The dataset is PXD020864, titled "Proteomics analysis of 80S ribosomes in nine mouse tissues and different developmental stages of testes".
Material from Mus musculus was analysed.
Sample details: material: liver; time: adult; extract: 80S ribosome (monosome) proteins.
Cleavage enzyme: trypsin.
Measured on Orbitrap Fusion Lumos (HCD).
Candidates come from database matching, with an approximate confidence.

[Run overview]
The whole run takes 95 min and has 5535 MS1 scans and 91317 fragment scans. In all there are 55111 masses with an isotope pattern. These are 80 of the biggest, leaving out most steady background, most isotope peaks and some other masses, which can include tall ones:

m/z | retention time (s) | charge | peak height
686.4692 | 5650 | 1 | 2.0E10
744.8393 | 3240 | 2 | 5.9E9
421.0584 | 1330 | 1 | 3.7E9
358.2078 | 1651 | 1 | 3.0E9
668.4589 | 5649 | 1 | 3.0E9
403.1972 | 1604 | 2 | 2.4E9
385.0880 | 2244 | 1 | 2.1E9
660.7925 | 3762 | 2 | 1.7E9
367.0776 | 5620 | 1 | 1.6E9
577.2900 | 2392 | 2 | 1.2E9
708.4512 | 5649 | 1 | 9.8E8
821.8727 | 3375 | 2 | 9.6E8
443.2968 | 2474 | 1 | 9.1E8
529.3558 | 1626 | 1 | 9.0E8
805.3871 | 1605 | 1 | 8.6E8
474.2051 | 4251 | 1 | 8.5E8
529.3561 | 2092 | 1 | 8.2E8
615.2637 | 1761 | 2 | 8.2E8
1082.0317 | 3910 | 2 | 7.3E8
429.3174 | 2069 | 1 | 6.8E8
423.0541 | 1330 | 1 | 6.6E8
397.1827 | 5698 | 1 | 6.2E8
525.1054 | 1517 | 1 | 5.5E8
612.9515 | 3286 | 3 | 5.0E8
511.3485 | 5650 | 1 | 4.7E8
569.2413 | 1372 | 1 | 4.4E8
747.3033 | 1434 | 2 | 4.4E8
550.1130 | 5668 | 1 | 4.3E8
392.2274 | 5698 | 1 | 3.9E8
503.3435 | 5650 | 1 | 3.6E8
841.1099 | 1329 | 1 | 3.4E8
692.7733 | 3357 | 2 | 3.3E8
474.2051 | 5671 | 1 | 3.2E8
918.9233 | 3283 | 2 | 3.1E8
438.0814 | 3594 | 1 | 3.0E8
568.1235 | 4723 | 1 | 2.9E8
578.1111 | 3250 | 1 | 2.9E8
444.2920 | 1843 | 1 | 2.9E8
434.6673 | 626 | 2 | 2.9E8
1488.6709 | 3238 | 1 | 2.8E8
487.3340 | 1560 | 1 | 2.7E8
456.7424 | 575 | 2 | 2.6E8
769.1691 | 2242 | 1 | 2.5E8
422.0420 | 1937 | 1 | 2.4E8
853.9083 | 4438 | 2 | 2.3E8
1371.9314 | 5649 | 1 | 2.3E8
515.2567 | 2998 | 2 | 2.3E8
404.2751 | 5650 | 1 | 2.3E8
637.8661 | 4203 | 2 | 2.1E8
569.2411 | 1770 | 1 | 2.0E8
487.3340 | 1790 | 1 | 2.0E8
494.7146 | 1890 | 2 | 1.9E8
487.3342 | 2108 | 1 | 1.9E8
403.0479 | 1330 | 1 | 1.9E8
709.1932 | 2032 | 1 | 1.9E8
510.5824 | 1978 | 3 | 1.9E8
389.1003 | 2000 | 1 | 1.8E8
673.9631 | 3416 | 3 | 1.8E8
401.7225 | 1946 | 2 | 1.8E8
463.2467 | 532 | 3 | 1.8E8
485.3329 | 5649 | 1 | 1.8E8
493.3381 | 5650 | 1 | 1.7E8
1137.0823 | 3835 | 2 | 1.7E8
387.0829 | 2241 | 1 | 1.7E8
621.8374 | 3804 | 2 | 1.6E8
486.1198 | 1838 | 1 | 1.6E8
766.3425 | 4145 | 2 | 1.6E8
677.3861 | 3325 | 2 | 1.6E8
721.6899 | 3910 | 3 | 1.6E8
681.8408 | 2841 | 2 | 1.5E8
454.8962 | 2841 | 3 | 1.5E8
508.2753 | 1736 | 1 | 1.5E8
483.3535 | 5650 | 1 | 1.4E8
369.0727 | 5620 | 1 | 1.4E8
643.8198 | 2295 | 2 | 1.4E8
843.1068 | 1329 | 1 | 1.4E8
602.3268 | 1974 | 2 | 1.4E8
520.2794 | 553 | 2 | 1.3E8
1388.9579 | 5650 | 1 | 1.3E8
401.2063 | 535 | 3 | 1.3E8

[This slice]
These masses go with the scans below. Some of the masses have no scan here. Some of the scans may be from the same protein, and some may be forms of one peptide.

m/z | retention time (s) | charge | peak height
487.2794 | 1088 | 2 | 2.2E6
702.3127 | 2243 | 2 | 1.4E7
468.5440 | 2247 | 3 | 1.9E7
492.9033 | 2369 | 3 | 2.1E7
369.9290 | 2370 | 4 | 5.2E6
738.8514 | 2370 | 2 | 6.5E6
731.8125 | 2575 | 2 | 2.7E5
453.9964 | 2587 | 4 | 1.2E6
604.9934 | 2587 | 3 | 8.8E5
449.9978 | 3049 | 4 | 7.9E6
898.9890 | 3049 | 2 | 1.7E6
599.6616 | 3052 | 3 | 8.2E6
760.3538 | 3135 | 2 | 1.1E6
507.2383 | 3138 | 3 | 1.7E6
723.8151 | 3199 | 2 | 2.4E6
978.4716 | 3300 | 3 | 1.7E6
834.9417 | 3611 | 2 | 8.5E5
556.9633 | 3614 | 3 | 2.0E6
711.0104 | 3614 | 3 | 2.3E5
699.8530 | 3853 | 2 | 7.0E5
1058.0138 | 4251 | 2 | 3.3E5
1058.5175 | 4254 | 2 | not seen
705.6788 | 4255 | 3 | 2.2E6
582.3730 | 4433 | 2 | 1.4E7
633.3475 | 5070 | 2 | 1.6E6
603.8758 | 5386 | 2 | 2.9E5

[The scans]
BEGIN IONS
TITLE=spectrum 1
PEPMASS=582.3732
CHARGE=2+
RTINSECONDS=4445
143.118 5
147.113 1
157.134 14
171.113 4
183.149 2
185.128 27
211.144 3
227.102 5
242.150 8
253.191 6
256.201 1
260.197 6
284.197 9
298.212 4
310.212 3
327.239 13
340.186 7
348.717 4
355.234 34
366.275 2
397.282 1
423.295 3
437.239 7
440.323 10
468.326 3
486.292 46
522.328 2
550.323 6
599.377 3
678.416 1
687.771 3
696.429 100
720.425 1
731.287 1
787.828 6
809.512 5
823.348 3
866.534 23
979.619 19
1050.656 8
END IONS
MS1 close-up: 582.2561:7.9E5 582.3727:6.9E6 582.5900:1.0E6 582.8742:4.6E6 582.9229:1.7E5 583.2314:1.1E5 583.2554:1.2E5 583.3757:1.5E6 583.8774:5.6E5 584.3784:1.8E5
Interpretation: IALGIPLPEIK
Certainty: secure, 99%
Protein: Carbamoyl-phosphate synthase [ammonia], mitochondrial (Cps1, Q8C196)
Peaks accounted for: 696.429 [y6], 486.292 [y4], 355.234 [b4], 185.128 [b2], 866.534 [y8], 979.619 [y9], 157.134 [a2], 327.239 [a4], 284.197 [int LGI], 1050.656 [y10], 242.150 [int ALG], 340.186 [int LPE], 437.239 [int PLPE], 260.197 [y2], 550.323 [int PLPEI], 809.512 [y7], 227.102 [int PE], 143.118 [int LG-CO], 348.717 [y6²⁺], 298.212 [b3], 171.113 [int LG], 599.377 [y5], 211.144 [int IP], 183.149 [int IP-CO], 147.113 [y1], 678.416 [y6-H2O]

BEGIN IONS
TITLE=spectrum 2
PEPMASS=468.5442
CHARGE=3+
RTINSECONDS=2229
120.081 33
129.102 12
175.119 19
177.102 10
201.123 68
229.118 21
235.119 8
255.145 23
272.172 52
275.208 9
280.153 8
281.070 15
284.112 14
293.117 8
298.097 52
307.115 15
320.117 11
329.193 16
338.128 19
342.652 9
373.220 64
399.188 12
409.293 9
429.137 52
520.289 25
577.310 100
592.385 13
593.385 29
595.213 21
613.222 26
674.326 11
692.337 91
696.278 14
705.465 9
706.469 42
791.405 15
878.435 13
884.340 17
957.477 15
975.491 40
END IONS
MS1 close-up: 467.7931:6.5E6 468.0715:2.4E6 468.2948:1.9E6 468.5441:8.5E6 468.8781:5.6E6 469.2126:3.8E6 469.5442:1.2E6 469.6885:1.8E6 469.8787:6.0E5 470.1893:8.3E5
Interpretation: MC(cam)HPSVDGFTPR
Certainty: secure, 99%
Protein: Carbamoyl-phosphate synthase [ammonia], mitochondrial (Cps1, Q8C196)
Peaks accounted for: 577.310 [y5], 692.337 [y6], 373.220 [y3], 298.097 [int C(cam)H], 272.172 [y2], 429.137 [b3], 975.491 [y9], 120.081 [Imm-F], 613.222 [b5], 520.289 [y4], 255.145 [y2-NH3], 595.213 [b5-H2O], 175.119 [y1], 884.340 [b8], 957.477 [y9-H2O], 791.405 [y7], 307.115 [b5²⁺], 878.435 [y8], 399.188 [int PSVD], 674.326 [y6-H2O], 280.153 [y5-H2O²⁺], 235.119 [int HP]

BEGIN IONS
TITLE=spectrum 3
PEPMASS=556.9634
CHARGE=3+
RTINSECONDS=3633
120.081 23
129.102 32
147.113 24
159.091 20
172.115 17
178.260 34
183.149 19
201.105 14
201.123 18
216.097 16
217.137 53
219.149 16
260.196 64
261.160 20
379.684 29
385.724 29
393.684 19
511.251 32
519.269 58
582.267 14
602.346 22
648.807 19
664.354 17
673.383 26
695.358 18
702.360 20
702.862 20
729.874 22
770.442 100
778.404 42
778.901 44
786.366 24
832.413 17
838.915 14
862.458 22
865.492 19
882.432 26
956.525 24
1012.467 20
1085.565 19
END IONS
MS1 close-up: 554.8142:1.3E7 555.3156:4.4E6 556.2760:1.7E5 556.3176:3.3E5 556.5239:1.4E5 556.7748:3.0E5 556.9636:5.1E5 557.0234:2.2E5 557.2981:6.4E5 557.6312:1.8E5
Interpretation: LPMNKEWPANLDLK
Certainty: secure, 99%
Protein: Carbamoyl-phosphate synthase [ammonia], mitochondrial (Cps1, Q8C196)
Peaks accounted for: 770.442 [y7], 260.196 [y2], 519.269 [y13³⁺], 778.901 [y13²⁺ M+1], 778.404 [y13²⁺], 129.102 [y1-H2O], 511.251 [int PANLD], 385.724 [y7²⁺], 673.383 [y6], 956.525 [y8], 147.113 [y1], 786.366 [int PMNKEW], 729.874 [y12²⁺], 602.346 [y5], 159.091 [Imm-W], 183.149 [a2], 1085.565 [y9], 695.358 [b6-H2O], 664.354 [y11²⁺]

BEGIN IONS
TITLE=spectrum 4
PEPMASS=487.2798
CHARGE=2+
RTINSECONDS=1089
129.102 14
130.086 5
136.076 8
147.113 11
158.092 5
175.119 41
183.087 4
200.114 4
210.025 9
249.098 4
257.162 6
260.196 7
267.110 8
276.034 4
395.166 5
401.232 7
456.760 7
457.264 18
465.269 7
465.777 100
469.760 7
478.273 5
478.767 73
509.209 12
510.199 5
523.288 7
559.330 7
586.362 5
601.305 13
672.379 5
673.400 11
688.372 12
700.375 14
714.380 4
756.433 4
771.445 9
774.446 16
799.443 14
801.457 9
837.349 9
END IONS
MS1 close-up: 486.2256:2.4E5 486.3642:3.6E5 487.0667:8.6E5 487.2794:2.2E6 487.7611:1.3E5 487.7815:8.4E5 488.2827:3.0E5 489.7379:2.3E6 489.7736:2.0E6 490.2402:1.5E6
Interpretation: (carb)-RTSVNVVR
Certainty: favoured, 80%
Lower-ranked matches: anything else (outside chance, 20%)
Protein: Carbamoyl-phosphate synthase [ammonia], mitochondrial (Cps1, Q8C196), if the peptide is right
Peaks accounted for: 478.767 [prec-NH3²⁺], 175.119 [y1], 774.446 [y7], 799.443 [b7], 700.375 [b6], 601.305 [b5], 673.400 [y6], 771.445 [a7], 257.162 [y2-NH3], 586.362 [y5], 158.092 [y1-NH3], 478.273 [prec-H2O²⁺], 672.379 [a6], 200.114 [b1], 756.433 [y7-H2O]

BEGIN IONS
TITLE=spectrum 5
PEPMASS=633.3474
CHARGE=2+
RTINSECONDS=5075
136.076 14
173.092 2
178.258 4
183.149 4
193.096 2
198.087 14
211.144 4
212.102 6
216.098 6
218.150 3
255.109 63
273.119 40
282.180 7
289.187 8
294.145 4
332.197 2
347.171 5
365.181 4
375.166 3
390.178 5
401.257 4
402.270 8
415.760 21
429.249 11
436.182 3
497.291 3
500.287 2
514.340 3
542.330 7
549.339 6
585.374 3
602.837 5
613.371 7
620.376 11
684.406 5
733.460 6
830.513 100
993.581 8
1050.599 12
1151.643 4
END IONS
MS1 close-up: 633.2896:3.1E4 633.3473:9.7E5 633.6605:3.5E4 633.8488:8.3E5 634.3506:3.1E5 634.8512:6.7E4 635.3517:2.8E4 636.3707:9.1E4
Interpretation: (carb)-ATGYPLAFIAAK
Certainty: probable, 90%
Protein: Carbamoyl-phosphate synthase [ammonia], mitochondrial (Cps1, Q8C196)
Peaks accounted for: 830.513 [y8], 255.109 [b3-H2O], 273.119 [b3], 415.760 [y8²⁺], 198.087 [b2-H2O], 136.076 [Imm-Y], 1050.599 [y10], 429.249 [int PLAF], 620.376 [y6], 993.581 [y9], 289.187 [y3], 402.270 [y4], 613.371 [int PLAFIA], 542.330 [int PLAFI], 282.180 [int PLA], 549.339 [y5], 216.098 [b2], 733.460 [y7], 1151.643 [y11], 211.144 [int PL], 183.149 [int PL-CO], 218.150 [y2], 497.291 [y9²⁺], 436.182 [b4], 332.197 [int LAF]

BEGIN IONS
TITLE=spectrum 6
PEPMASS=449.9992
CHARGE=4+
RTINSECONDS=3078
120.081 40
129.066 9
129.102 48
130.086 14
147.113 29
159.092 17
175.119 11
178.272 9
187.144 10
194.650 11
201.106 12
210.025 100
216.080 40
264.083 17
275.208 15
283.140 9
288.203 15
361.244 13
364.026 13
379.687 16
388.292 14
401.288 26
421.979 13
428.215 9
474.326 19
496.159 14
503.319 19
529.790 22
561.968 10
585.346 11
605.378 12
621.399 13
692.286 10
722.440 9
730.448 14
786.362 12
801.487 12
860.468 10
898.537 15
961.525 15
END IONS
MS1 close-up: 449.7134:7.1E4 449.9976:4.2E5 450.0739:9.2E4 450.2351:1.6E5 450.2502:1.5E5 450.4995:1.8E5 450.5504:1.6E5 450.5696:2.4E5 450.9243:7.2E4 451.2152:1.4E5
Against scan 3, this peptide measures about 128.10 Da heavier. The peaks in common include that scan's y1. Moved by the same mass, divided by the ion's charge: that scan's y2 to 388.292 (y3 here), y5 to 730.448 (y6 here), y6 to 801.487 (y7 here), y7 to 898.537 (y8 here), y13³⁺ to 561.968 (y14³⁺ here).
Interpretation: LPMNKEWPANLDLKK
Certainty: secure, 99%
Protein: Carbamoyl-phosphate synthase [ammonia], mitochondrial (Cps1, Q8C196)
Peaks accounted for: 129.102 [y1-H2O], 147.113 [y1], 503.319 [y4], 159.092 [Imm-W], 898.537 [y8], 275.208 [y2], 388.292 [y3], 730.448 [y6], 130.086 [y1-NH3], 786.362 [int PMNKEW], 801.487 [y7], 194.650 [y3²⁺], 561.968 [y14³⁺], 283.140 [int PAN]

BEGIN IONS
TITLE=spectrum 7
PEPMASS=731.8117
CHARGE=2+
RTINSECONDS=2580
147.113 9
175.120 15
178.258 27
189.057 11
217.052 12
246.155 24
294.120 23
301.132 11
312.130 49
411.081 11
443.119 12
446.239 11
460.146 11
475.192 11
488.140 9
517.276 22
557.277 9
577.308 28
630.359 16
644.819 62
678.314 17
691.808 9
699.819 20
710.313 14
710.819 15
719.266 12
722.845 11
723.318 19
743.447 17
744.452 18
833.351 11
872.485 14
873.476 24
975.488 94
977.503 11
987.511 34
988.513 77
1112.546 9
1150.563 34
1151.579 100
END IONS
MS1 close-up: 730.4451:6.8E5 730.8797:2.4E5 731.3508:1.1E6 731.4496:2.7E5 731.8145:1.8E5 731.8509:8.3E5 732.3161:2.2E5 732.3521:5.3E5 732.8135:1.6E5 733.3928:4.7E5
Interpretation: (carb)-M(ox)C(cam)HPSVDGFTPR
Certainty: uncertain, 40%
Lower-ranked matches: anything else (uncertain, 60%)
Protein: Carbamoyl-phosphate synthase [ammonia], mitochondrial (Cps1, Q8C196), if the peptide is right
Peaks accounted for: 975.488 [y9], 577.308 [y5], 699.819 [prec-CH4SO²⁺], 175.120 [y1], 460.146 [a3], 1112.546 [y10], 488.140 [b3]

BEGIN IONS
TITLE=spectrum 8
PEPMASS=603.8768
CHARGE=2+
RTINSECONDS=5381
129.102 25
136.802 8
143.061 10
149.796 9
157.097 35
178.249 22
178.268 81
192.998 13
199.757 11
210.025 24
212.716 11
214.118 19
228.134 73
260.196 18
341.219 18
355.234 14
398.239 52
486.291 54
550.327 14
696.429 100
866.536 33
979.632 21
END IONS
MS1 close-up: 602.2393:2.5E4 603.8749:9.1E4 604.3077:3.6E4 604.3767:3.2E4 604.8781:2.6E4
Relative to scan 1, the neutral mass is about 43.01 Da heavier. Recurring here: that scan's y2, y4, y6 and y8. Moved by the same mass: that scan's b2 to 228.134, b3 to 341.219, b4 to 398.239.
Interpretation: (carb)-IALGIPLPEIK
Certainty: probable, 90%
Protein: Carbamoyl-phosphate synthase [ammonia], mitochondrial (Cps1, Q8C196)
Peaks accounted for: 696.429 [y6], 228.134 [b2], 486.291 [y4], 398.239 [b4], 157.097 [b1], 866.536 [y8], 129.102 [a1], 341.219 [b3], 260.196 [y2], 550.327 [int PLPEI], 355.234 [int ALGI]

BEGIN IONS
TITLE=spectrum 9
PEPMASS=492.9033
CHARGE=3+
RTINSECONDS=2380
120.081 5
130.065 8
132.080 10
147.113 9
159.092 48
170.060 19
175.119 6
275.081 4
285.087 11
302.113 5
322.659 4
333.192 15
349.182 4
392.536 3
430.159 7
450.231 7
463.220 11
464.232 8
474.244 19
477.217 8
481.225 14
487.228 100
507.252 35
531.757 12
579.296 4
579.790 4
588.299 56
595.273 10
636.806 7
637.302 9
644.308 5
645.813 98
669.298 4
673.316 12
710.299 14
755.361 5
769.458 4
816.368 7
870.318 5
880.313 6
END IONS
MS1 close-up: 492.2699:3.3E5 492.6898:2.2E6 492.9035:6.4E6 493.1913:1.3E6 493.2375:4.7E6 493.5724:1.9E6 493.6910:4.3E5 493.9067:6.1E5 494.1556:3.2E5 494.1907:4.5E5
Interpretation: WDLDRFHGTSSR
Certainty: secure, 99%
Protein: Carbamoyl-phosphate synthase [ammonia], mitochondrial (Cps1, Q8C196)
Peaks accounted for: 487.228 [prec-NH3³⁺], 645.813 [y11²⁺], 588.299 [y10²⁺], 159.092 [Imm-W], 507.252 [y5], 474.244 [y8²⁺], 531.757 [y9²⁺], 637.302 [y11-NH3²⁺], 477.217 [b7-NH3²⁺], 636.806 [y11-H2O²⁺], 816.368 [b6-NH3], 450.231 [y4], 175.119 [y1], 120.081 [Imm-F], 644.308 [y6], 302.113 [b2], 579.790 [y10-NH3²⁺], 349.182 [y3], 322.659 [y6²⁺], 669.298 [b5-NH3], 579.296 [y10-H2O²⁺], 392.536 [y10³⁺]

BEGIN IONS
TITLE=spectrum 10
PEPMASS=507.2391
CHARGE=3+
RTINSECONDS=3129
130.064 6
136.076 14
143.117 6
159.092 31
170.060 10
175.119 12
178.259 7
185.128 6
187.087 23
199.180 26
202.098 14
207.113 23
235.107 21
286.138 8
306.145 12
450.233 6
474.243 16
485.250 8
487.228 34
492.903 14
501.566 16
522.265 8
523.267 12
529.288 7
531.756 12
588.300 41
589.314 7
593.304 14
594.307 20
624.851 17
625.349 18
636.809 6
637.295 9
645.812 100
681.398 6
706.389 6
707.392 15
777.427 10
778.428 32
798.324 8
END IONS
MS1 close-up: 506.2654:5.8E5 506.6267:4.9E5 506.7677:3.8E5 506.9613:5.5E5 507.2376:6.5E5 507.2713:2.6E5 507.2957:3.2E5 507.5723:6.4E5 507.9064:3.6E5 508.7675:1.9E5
Relative to scan 9, this peptide measures about 43.01 Da heavier. Recurring here: that scan's y1, y4, y8²⁺, y9²⁺, y10²⁺ and y11²⁺.
Interpretation: (carb)-WDLDRFHGTSSR
Certainty: probable, 85%
Lower-ranked matches: anything else (outside chance, 15%)
Protein: Carbamoyl-phosphate synthase [ammonia], mitochondrial (Cps1, Q8C196)
Peaks accounted for: 645.812 [y11²⁺], 588.300 [y10²⁺], 159.092 [Imm-W], 474.243 [y8²⁺], 501.566 [prec-NH3³⁺], 202.098 [a1], 175.119 [y1], 531.756 [y9²⁺], 637.295 [y11-NH3²⁺], 636.809 [y11-H2O²⁺], 450.233 [y4]

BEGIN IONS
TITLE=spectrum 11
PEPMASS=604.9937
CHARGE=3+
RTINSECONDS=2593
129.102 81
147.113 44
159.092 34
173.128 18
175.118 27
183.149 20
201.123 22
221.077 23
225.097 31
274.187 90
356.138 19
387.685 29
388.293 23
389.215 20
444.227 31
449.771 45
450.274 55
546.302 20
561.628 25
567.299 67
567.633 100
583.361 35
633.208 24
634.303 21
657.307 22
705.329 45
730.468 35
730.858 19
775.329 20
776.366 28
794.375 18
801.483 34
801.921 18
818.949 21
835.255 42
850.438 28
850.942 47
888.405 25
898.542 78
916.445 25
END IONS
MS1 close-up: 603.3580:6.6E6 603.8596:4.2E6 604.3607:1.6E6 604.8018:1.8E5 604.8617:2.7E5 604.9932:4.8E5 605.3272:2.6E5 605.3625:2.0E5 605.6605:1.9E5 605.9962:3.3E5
Relative to scan 6, this peptide measures about 15.99 Da heavier. Shared peaks include scan 6's y1, y3, y7 and y8. Moved by the same mass, divided by the ion's charge: scan 6's y14³⁺ to 567.299.
Interpretation: LPM(ox)NKEWPANLDLKK
Certainty: probable, 90%
Protein: Carbamoyl-phosphate synthase [ammonia], mitochondrial (Cps1, Q8C196)
Peaks accounted for: 567.633 [y14³⁺ M+1], 129.102 [y1-H2O], 898.542 [y8], 567.299 [y14³⁺], 850.942 [y14²⁺ M+1], 449.771 [y8²⁺], 147.113 [y1], 159.092 [Imm-W], 801.483 [y7], 444.227 [int KEW], 850.438 [y14²⁺], 388.293 [y3], 183.149 [a2], 801.921 [y13²⁺]

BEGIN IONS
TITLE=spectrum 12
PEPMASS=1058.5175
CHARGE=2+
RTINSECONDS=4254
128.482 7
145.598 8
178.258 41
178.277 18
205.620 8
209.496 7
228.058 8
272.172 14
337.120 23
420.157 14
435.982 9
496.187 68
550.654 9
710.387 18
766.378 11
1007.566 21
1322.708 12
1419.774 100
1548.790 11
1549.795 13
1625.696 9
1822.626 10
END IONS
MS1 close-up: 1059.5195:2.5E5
Interpretation: TSAC(cam)FEPSLDYMVTKIPR at M+1
Certainty: probable, 90%
Protein: Carbamoyl-phosphate synthase [ammonia], mitochondrial (Cps1, Q8C196)
Peaks accounted for: 1419.774 [y12], 1007.566 [y8], 710.387 [y12²⁺], 272.172 [y2], 420.157 [b4], 1549.795 [y13 M+1], 1322.708 [y11], 1548.790 [y13]

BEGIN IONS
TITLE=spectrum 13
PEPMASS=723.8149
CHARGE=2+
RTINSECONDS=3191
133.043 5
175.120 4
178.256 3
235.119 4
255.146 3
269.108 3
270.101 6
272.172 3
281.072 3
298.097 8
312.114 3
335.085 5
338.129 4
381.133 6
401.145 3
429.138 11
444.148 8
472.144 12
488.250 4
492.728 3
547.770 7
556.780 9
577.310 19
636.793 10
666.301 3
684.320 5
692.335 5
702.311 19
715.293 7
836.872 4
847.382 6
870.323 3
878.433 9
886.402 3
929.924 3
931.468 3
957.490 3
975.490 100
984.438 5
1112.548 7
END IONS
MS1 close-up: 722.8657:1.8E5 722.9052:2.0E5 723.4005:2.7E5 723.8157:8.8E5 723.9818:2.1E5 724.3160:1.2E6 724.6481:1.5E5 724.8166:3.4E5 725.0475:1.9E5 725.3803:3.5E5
Against scan 2, this peptide measures about 43.00 Da heavier. Shared peaks include that scan's y1, y2, y5, y6, y8 and y9. Shifted by that mass: that scan's b3 to 472.144.
Interpretation: (carb)-MC(cam)HPSVDGFTPR
Certainty: probable, 90%
Protein: Carbamoyl-phosphate synthase [ammonia], mitochondrial (Cps1, Q8C196)
Peaks accounted for: 975.490 [y9], 577.310 [y5], 472.144 [b3], 636.793 [y11²⁺], 556.780 [y10²⁺], 878.433 [y8], 298.097 [int C(cam)H], 444.148 [a3], 1112.548 [y10], 547.770 [y10-H2O²⁺], 270.101 [int C(cam)H-CO], 692.335 [y6], 335.085 [b2], 133.043 [Imm-C(cam)], 175.120 [y1], 488.250 [y9²⁺], 235.119 [int HP], 272.172 [y2], 255.146 [y2-NH3], 870.323 [b7]

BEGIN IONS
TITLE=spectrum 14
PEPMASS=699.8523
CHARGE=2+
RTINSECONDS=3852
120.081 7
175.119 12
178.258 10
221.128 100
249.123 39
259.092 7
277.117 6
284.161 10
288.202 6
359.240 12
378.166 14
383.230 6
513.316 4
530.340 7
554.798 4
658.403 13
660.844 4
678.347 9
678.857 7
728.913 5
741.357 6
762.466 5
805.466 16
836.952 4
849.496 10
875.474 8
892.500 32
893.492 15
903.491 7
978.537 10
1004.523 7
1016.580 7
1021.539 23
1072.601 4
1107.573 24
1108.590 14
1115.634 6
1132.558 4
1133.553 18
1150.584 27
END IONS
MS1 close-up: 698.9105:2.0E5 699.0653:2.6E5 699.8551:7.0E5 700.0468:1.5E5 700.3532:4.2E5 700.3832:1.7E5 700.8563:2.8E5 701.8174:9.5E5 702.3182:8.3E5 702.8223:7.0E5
Interpretation: TFEESFQK(carb)ALR
Certainty: probable, 90%
Protein: Carbamoyl-phosphate synthase [ammonia], mitochondrial (Cps1, Q8C196)
Peaks accounted for: 221.128 [a2], 249.123 [b2], 892.500 [y7], 1150.584 [y9], 1021.539 [y8], 1133.553 [y9-NH3], 805.466 [y6], 378.166 [b3], 658.403 [y5], 359.240 [y3], 175.119 [y1], 875.474 [y7-NH3], 530.340 [y4], 120.081 [Imm-F], 1004.523 [y8-NH3], 259.092 [int EE], 288.202 [y2], 277.117 [int FE], 513.316 [y4-NH3]

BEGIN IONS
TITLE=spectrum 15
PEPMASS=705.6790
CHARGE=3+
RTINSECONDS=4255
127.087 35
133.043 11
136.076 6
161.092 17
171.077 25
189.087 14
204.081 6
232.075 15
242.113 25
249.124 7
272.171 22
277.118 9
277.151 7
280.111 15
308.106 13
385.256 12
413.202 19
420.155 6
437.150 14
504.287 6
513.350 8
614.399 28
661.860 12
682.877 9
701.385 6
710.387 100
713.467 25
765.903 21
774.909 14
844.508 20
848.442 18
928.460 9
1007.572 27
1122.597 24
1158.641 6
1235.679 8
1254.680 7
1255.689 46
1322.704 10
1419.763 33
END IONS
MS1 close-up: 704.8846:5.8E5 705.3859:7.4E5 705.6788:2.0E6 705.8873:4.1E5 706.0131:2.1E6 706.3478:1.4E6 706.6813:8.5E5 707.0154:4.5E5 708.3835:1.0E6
Interpretation: TSAC(cam)FEPSLDYMVTKIPR
Certainty: secure, 99%
Protein: Carbamoyl-phosphate synthase [ammonia], mitochondrial (Cps1, Q8C196)
Peaks accounted for: 710.387 [y12²⁺], 1419.763 [y12], 614.399 [y5], 1007.572 [y8], 171.077 [b2-H2O], 242.113 [b3-H2O], 713.467 [y6], 1122.597 [y9], 272.171 [y2], 765.903 [y13-H2O²⁺], 844.508 [y7], 413.202 [int PSLD], 848.442 [y14²⁺], 161.092 [a2], 232.075 [int AC(cam)], 280.111 [int C(cam)F-CO], 774.909 [y13²⁺], 437.150 [int C(cam)FE], 189.087 [b2], 308.106 [int C(cam)F], 385.256 [y3], 661.860 [y11²⁺], 133.043 [Imm-C(cam)], 1322.704 [y11], 928.460 [y15²⁺], 277.118 [int FE], 513.350 [y4], 1235.679 [y10], 249.124 [int FE-CO], 420.155 [b4], 504.287 [y8²⁺], 136.076 [Imm-Y], 701.385 [y12-H2O²⁺], 204.081 [int AC(cam)-CO]

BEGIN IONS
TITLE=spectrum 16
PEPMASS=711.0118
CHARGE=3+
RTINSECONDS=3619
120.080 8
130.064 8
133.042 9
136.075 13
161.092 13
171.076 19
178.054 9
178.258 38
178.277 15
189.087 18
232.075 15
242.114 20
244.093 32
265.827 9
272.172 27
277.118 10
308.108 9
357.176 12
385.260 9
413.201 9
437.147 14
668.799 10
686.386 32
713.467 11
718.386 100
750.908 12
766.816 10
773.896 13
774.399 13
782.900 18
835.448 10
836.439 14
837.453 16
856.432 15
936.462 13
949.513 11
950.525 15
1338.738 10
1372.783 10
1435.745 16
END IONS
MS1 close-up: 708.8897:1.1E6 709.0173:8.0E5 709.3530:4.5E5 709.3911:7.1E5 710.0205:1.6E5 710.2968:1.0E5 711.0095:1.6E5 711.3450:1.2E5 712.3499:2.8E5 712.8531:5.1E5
Compared with scan 15, this peptide measures about 16.00 Da heavier. Recurring here: scan 15's b2, y2, y3 and y6. Moved by the same mass, divided by the ion's charge: scan 15's y12 to 1435.745, y12²⁺ to 718.386, y13²⁺ to 782.900, y14²⁺ to 856.432, y15²⁺ to 936.462.
Interpretation: TSAC(cam)FEPSLDYM(ox)VTKIPR
Certainty: probable, 90%
Protein: Carbamoyl-phosphate synthase [ammonia], mitochondrial (Cps1, Q8C196)
Peaks accounted for: 718.386 [y12²⁺], 686.386 [y12-CH4SO²⁺], 272.172 [y2], 242.114 [b3-H2O], 171.076 [b2-H2O], 189.087 [b2], 782.900 [y13²⁺], 1435.745 [y12], 232.075 [int AC(cam)], 856.432 [y14²⁺], 437.147 [int C(cam)FE], 774.399 [y13-NH3²⁺], 161.092 [a2], 936.462 [y15²⁺], 773.896 [y13-H2O²⁺], 136.075 [Imm-Y], 750.908 [y13-CH4SO²⁺], 713.467 [y6], 277.118 [int FE], 385.260 [y3], 413.201 [int PSLD], 133.042 [Imm-C(cam)], 308.108 [int C(cam)F], 120.080 [Imm-F]

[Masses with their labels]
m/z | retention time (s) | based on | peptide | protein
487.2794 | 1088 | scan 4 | (carb)-RTSVNVVR (uncertain) | Cps1, if the peptide is right
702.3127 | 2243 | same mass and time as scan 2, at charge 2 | MC(cam)HPSVDGFTPR | Cps1
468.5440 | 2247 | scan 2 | MC(cam)HPSVDGFTPR | Cps1
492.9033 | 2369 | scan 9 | WDLDRFHGTSSR | Cps1
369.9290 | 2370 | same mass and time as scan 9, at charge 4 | WDLDRFHGTSSR | Cps1
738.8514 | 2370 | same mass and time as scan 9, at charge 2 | WDLDRFHGTSSR | Cps1
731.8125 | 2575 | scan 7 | (carb)-M(ox)C(cam)HPSVDGFTPR (only a guess) | Cps1, if the peptide is right
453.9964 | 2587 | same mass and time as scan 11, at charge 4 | LPM(ox)NKEWPANLDLKK | Cps1
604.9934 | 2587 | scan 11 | LPM(ox)NKEWPANLDLKK | Cps1
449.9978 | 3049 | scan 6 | LPMNKEWPANLDLKK | Cps1
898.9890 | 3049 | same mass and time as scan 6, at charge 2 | LPMNKEWPANLDLKK | Cps1
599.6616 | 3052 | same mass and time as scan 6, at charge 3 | LPMNKEWPANLDLKK | Cps1
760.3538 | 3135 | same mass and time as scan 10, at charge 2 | (carb)-WDLDRFHGTSSR | Cps1
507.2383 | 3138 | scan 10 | (carb)-WDLDRFHGTSSR | Cps1
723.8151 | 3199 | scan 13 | (carb)-MC(cam)HPSVDGFTPR | Cps1
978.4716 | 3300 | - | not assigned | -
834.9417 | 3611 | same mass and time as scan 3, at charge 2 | LPMNKEWPANLDLK | Cps1
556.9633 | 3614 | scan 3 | LPMNKEWPANLDLK | Cps1
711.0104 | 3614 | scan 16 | TSAC(cam)FEPSLDYM(ox)VTKIPR | Cps1
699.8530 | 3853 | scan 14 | TFEESFQK(carb)ALR | Cps1
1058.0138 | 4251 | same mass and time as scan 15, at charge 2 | TSAC(cam)FEPSLDYMVTKIPR | Cps1
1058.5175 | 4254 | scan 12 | TSAC(cam)FEPSLDYMVTKIPR at M+1 | Cps1
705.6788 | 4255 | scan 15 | TSAC(cam)FEPSLDYMVTKIPR | Cps1
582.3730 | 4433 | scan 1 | IALGIPLPEIK | Cps1
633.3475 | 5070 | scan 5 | (carb)-ATGYPLAFIAAK | Cps1
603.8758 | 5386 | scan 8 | (carb)-IALGIPLPEIK | Cps1

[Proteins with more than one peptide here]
- Scans 1, 2, 3, 5, 6, 8, 9, 10, 11, 12, 13, 14, 15 and 16: 8 peptides of Carbamoyl-phosphate synthase [ammonia], mitochondrial (Cps1, Q8C196). These scans cover residues 729-751, 758-787 and 804-841 of its 1500 residues. Scans 4 and 7 may belong here too.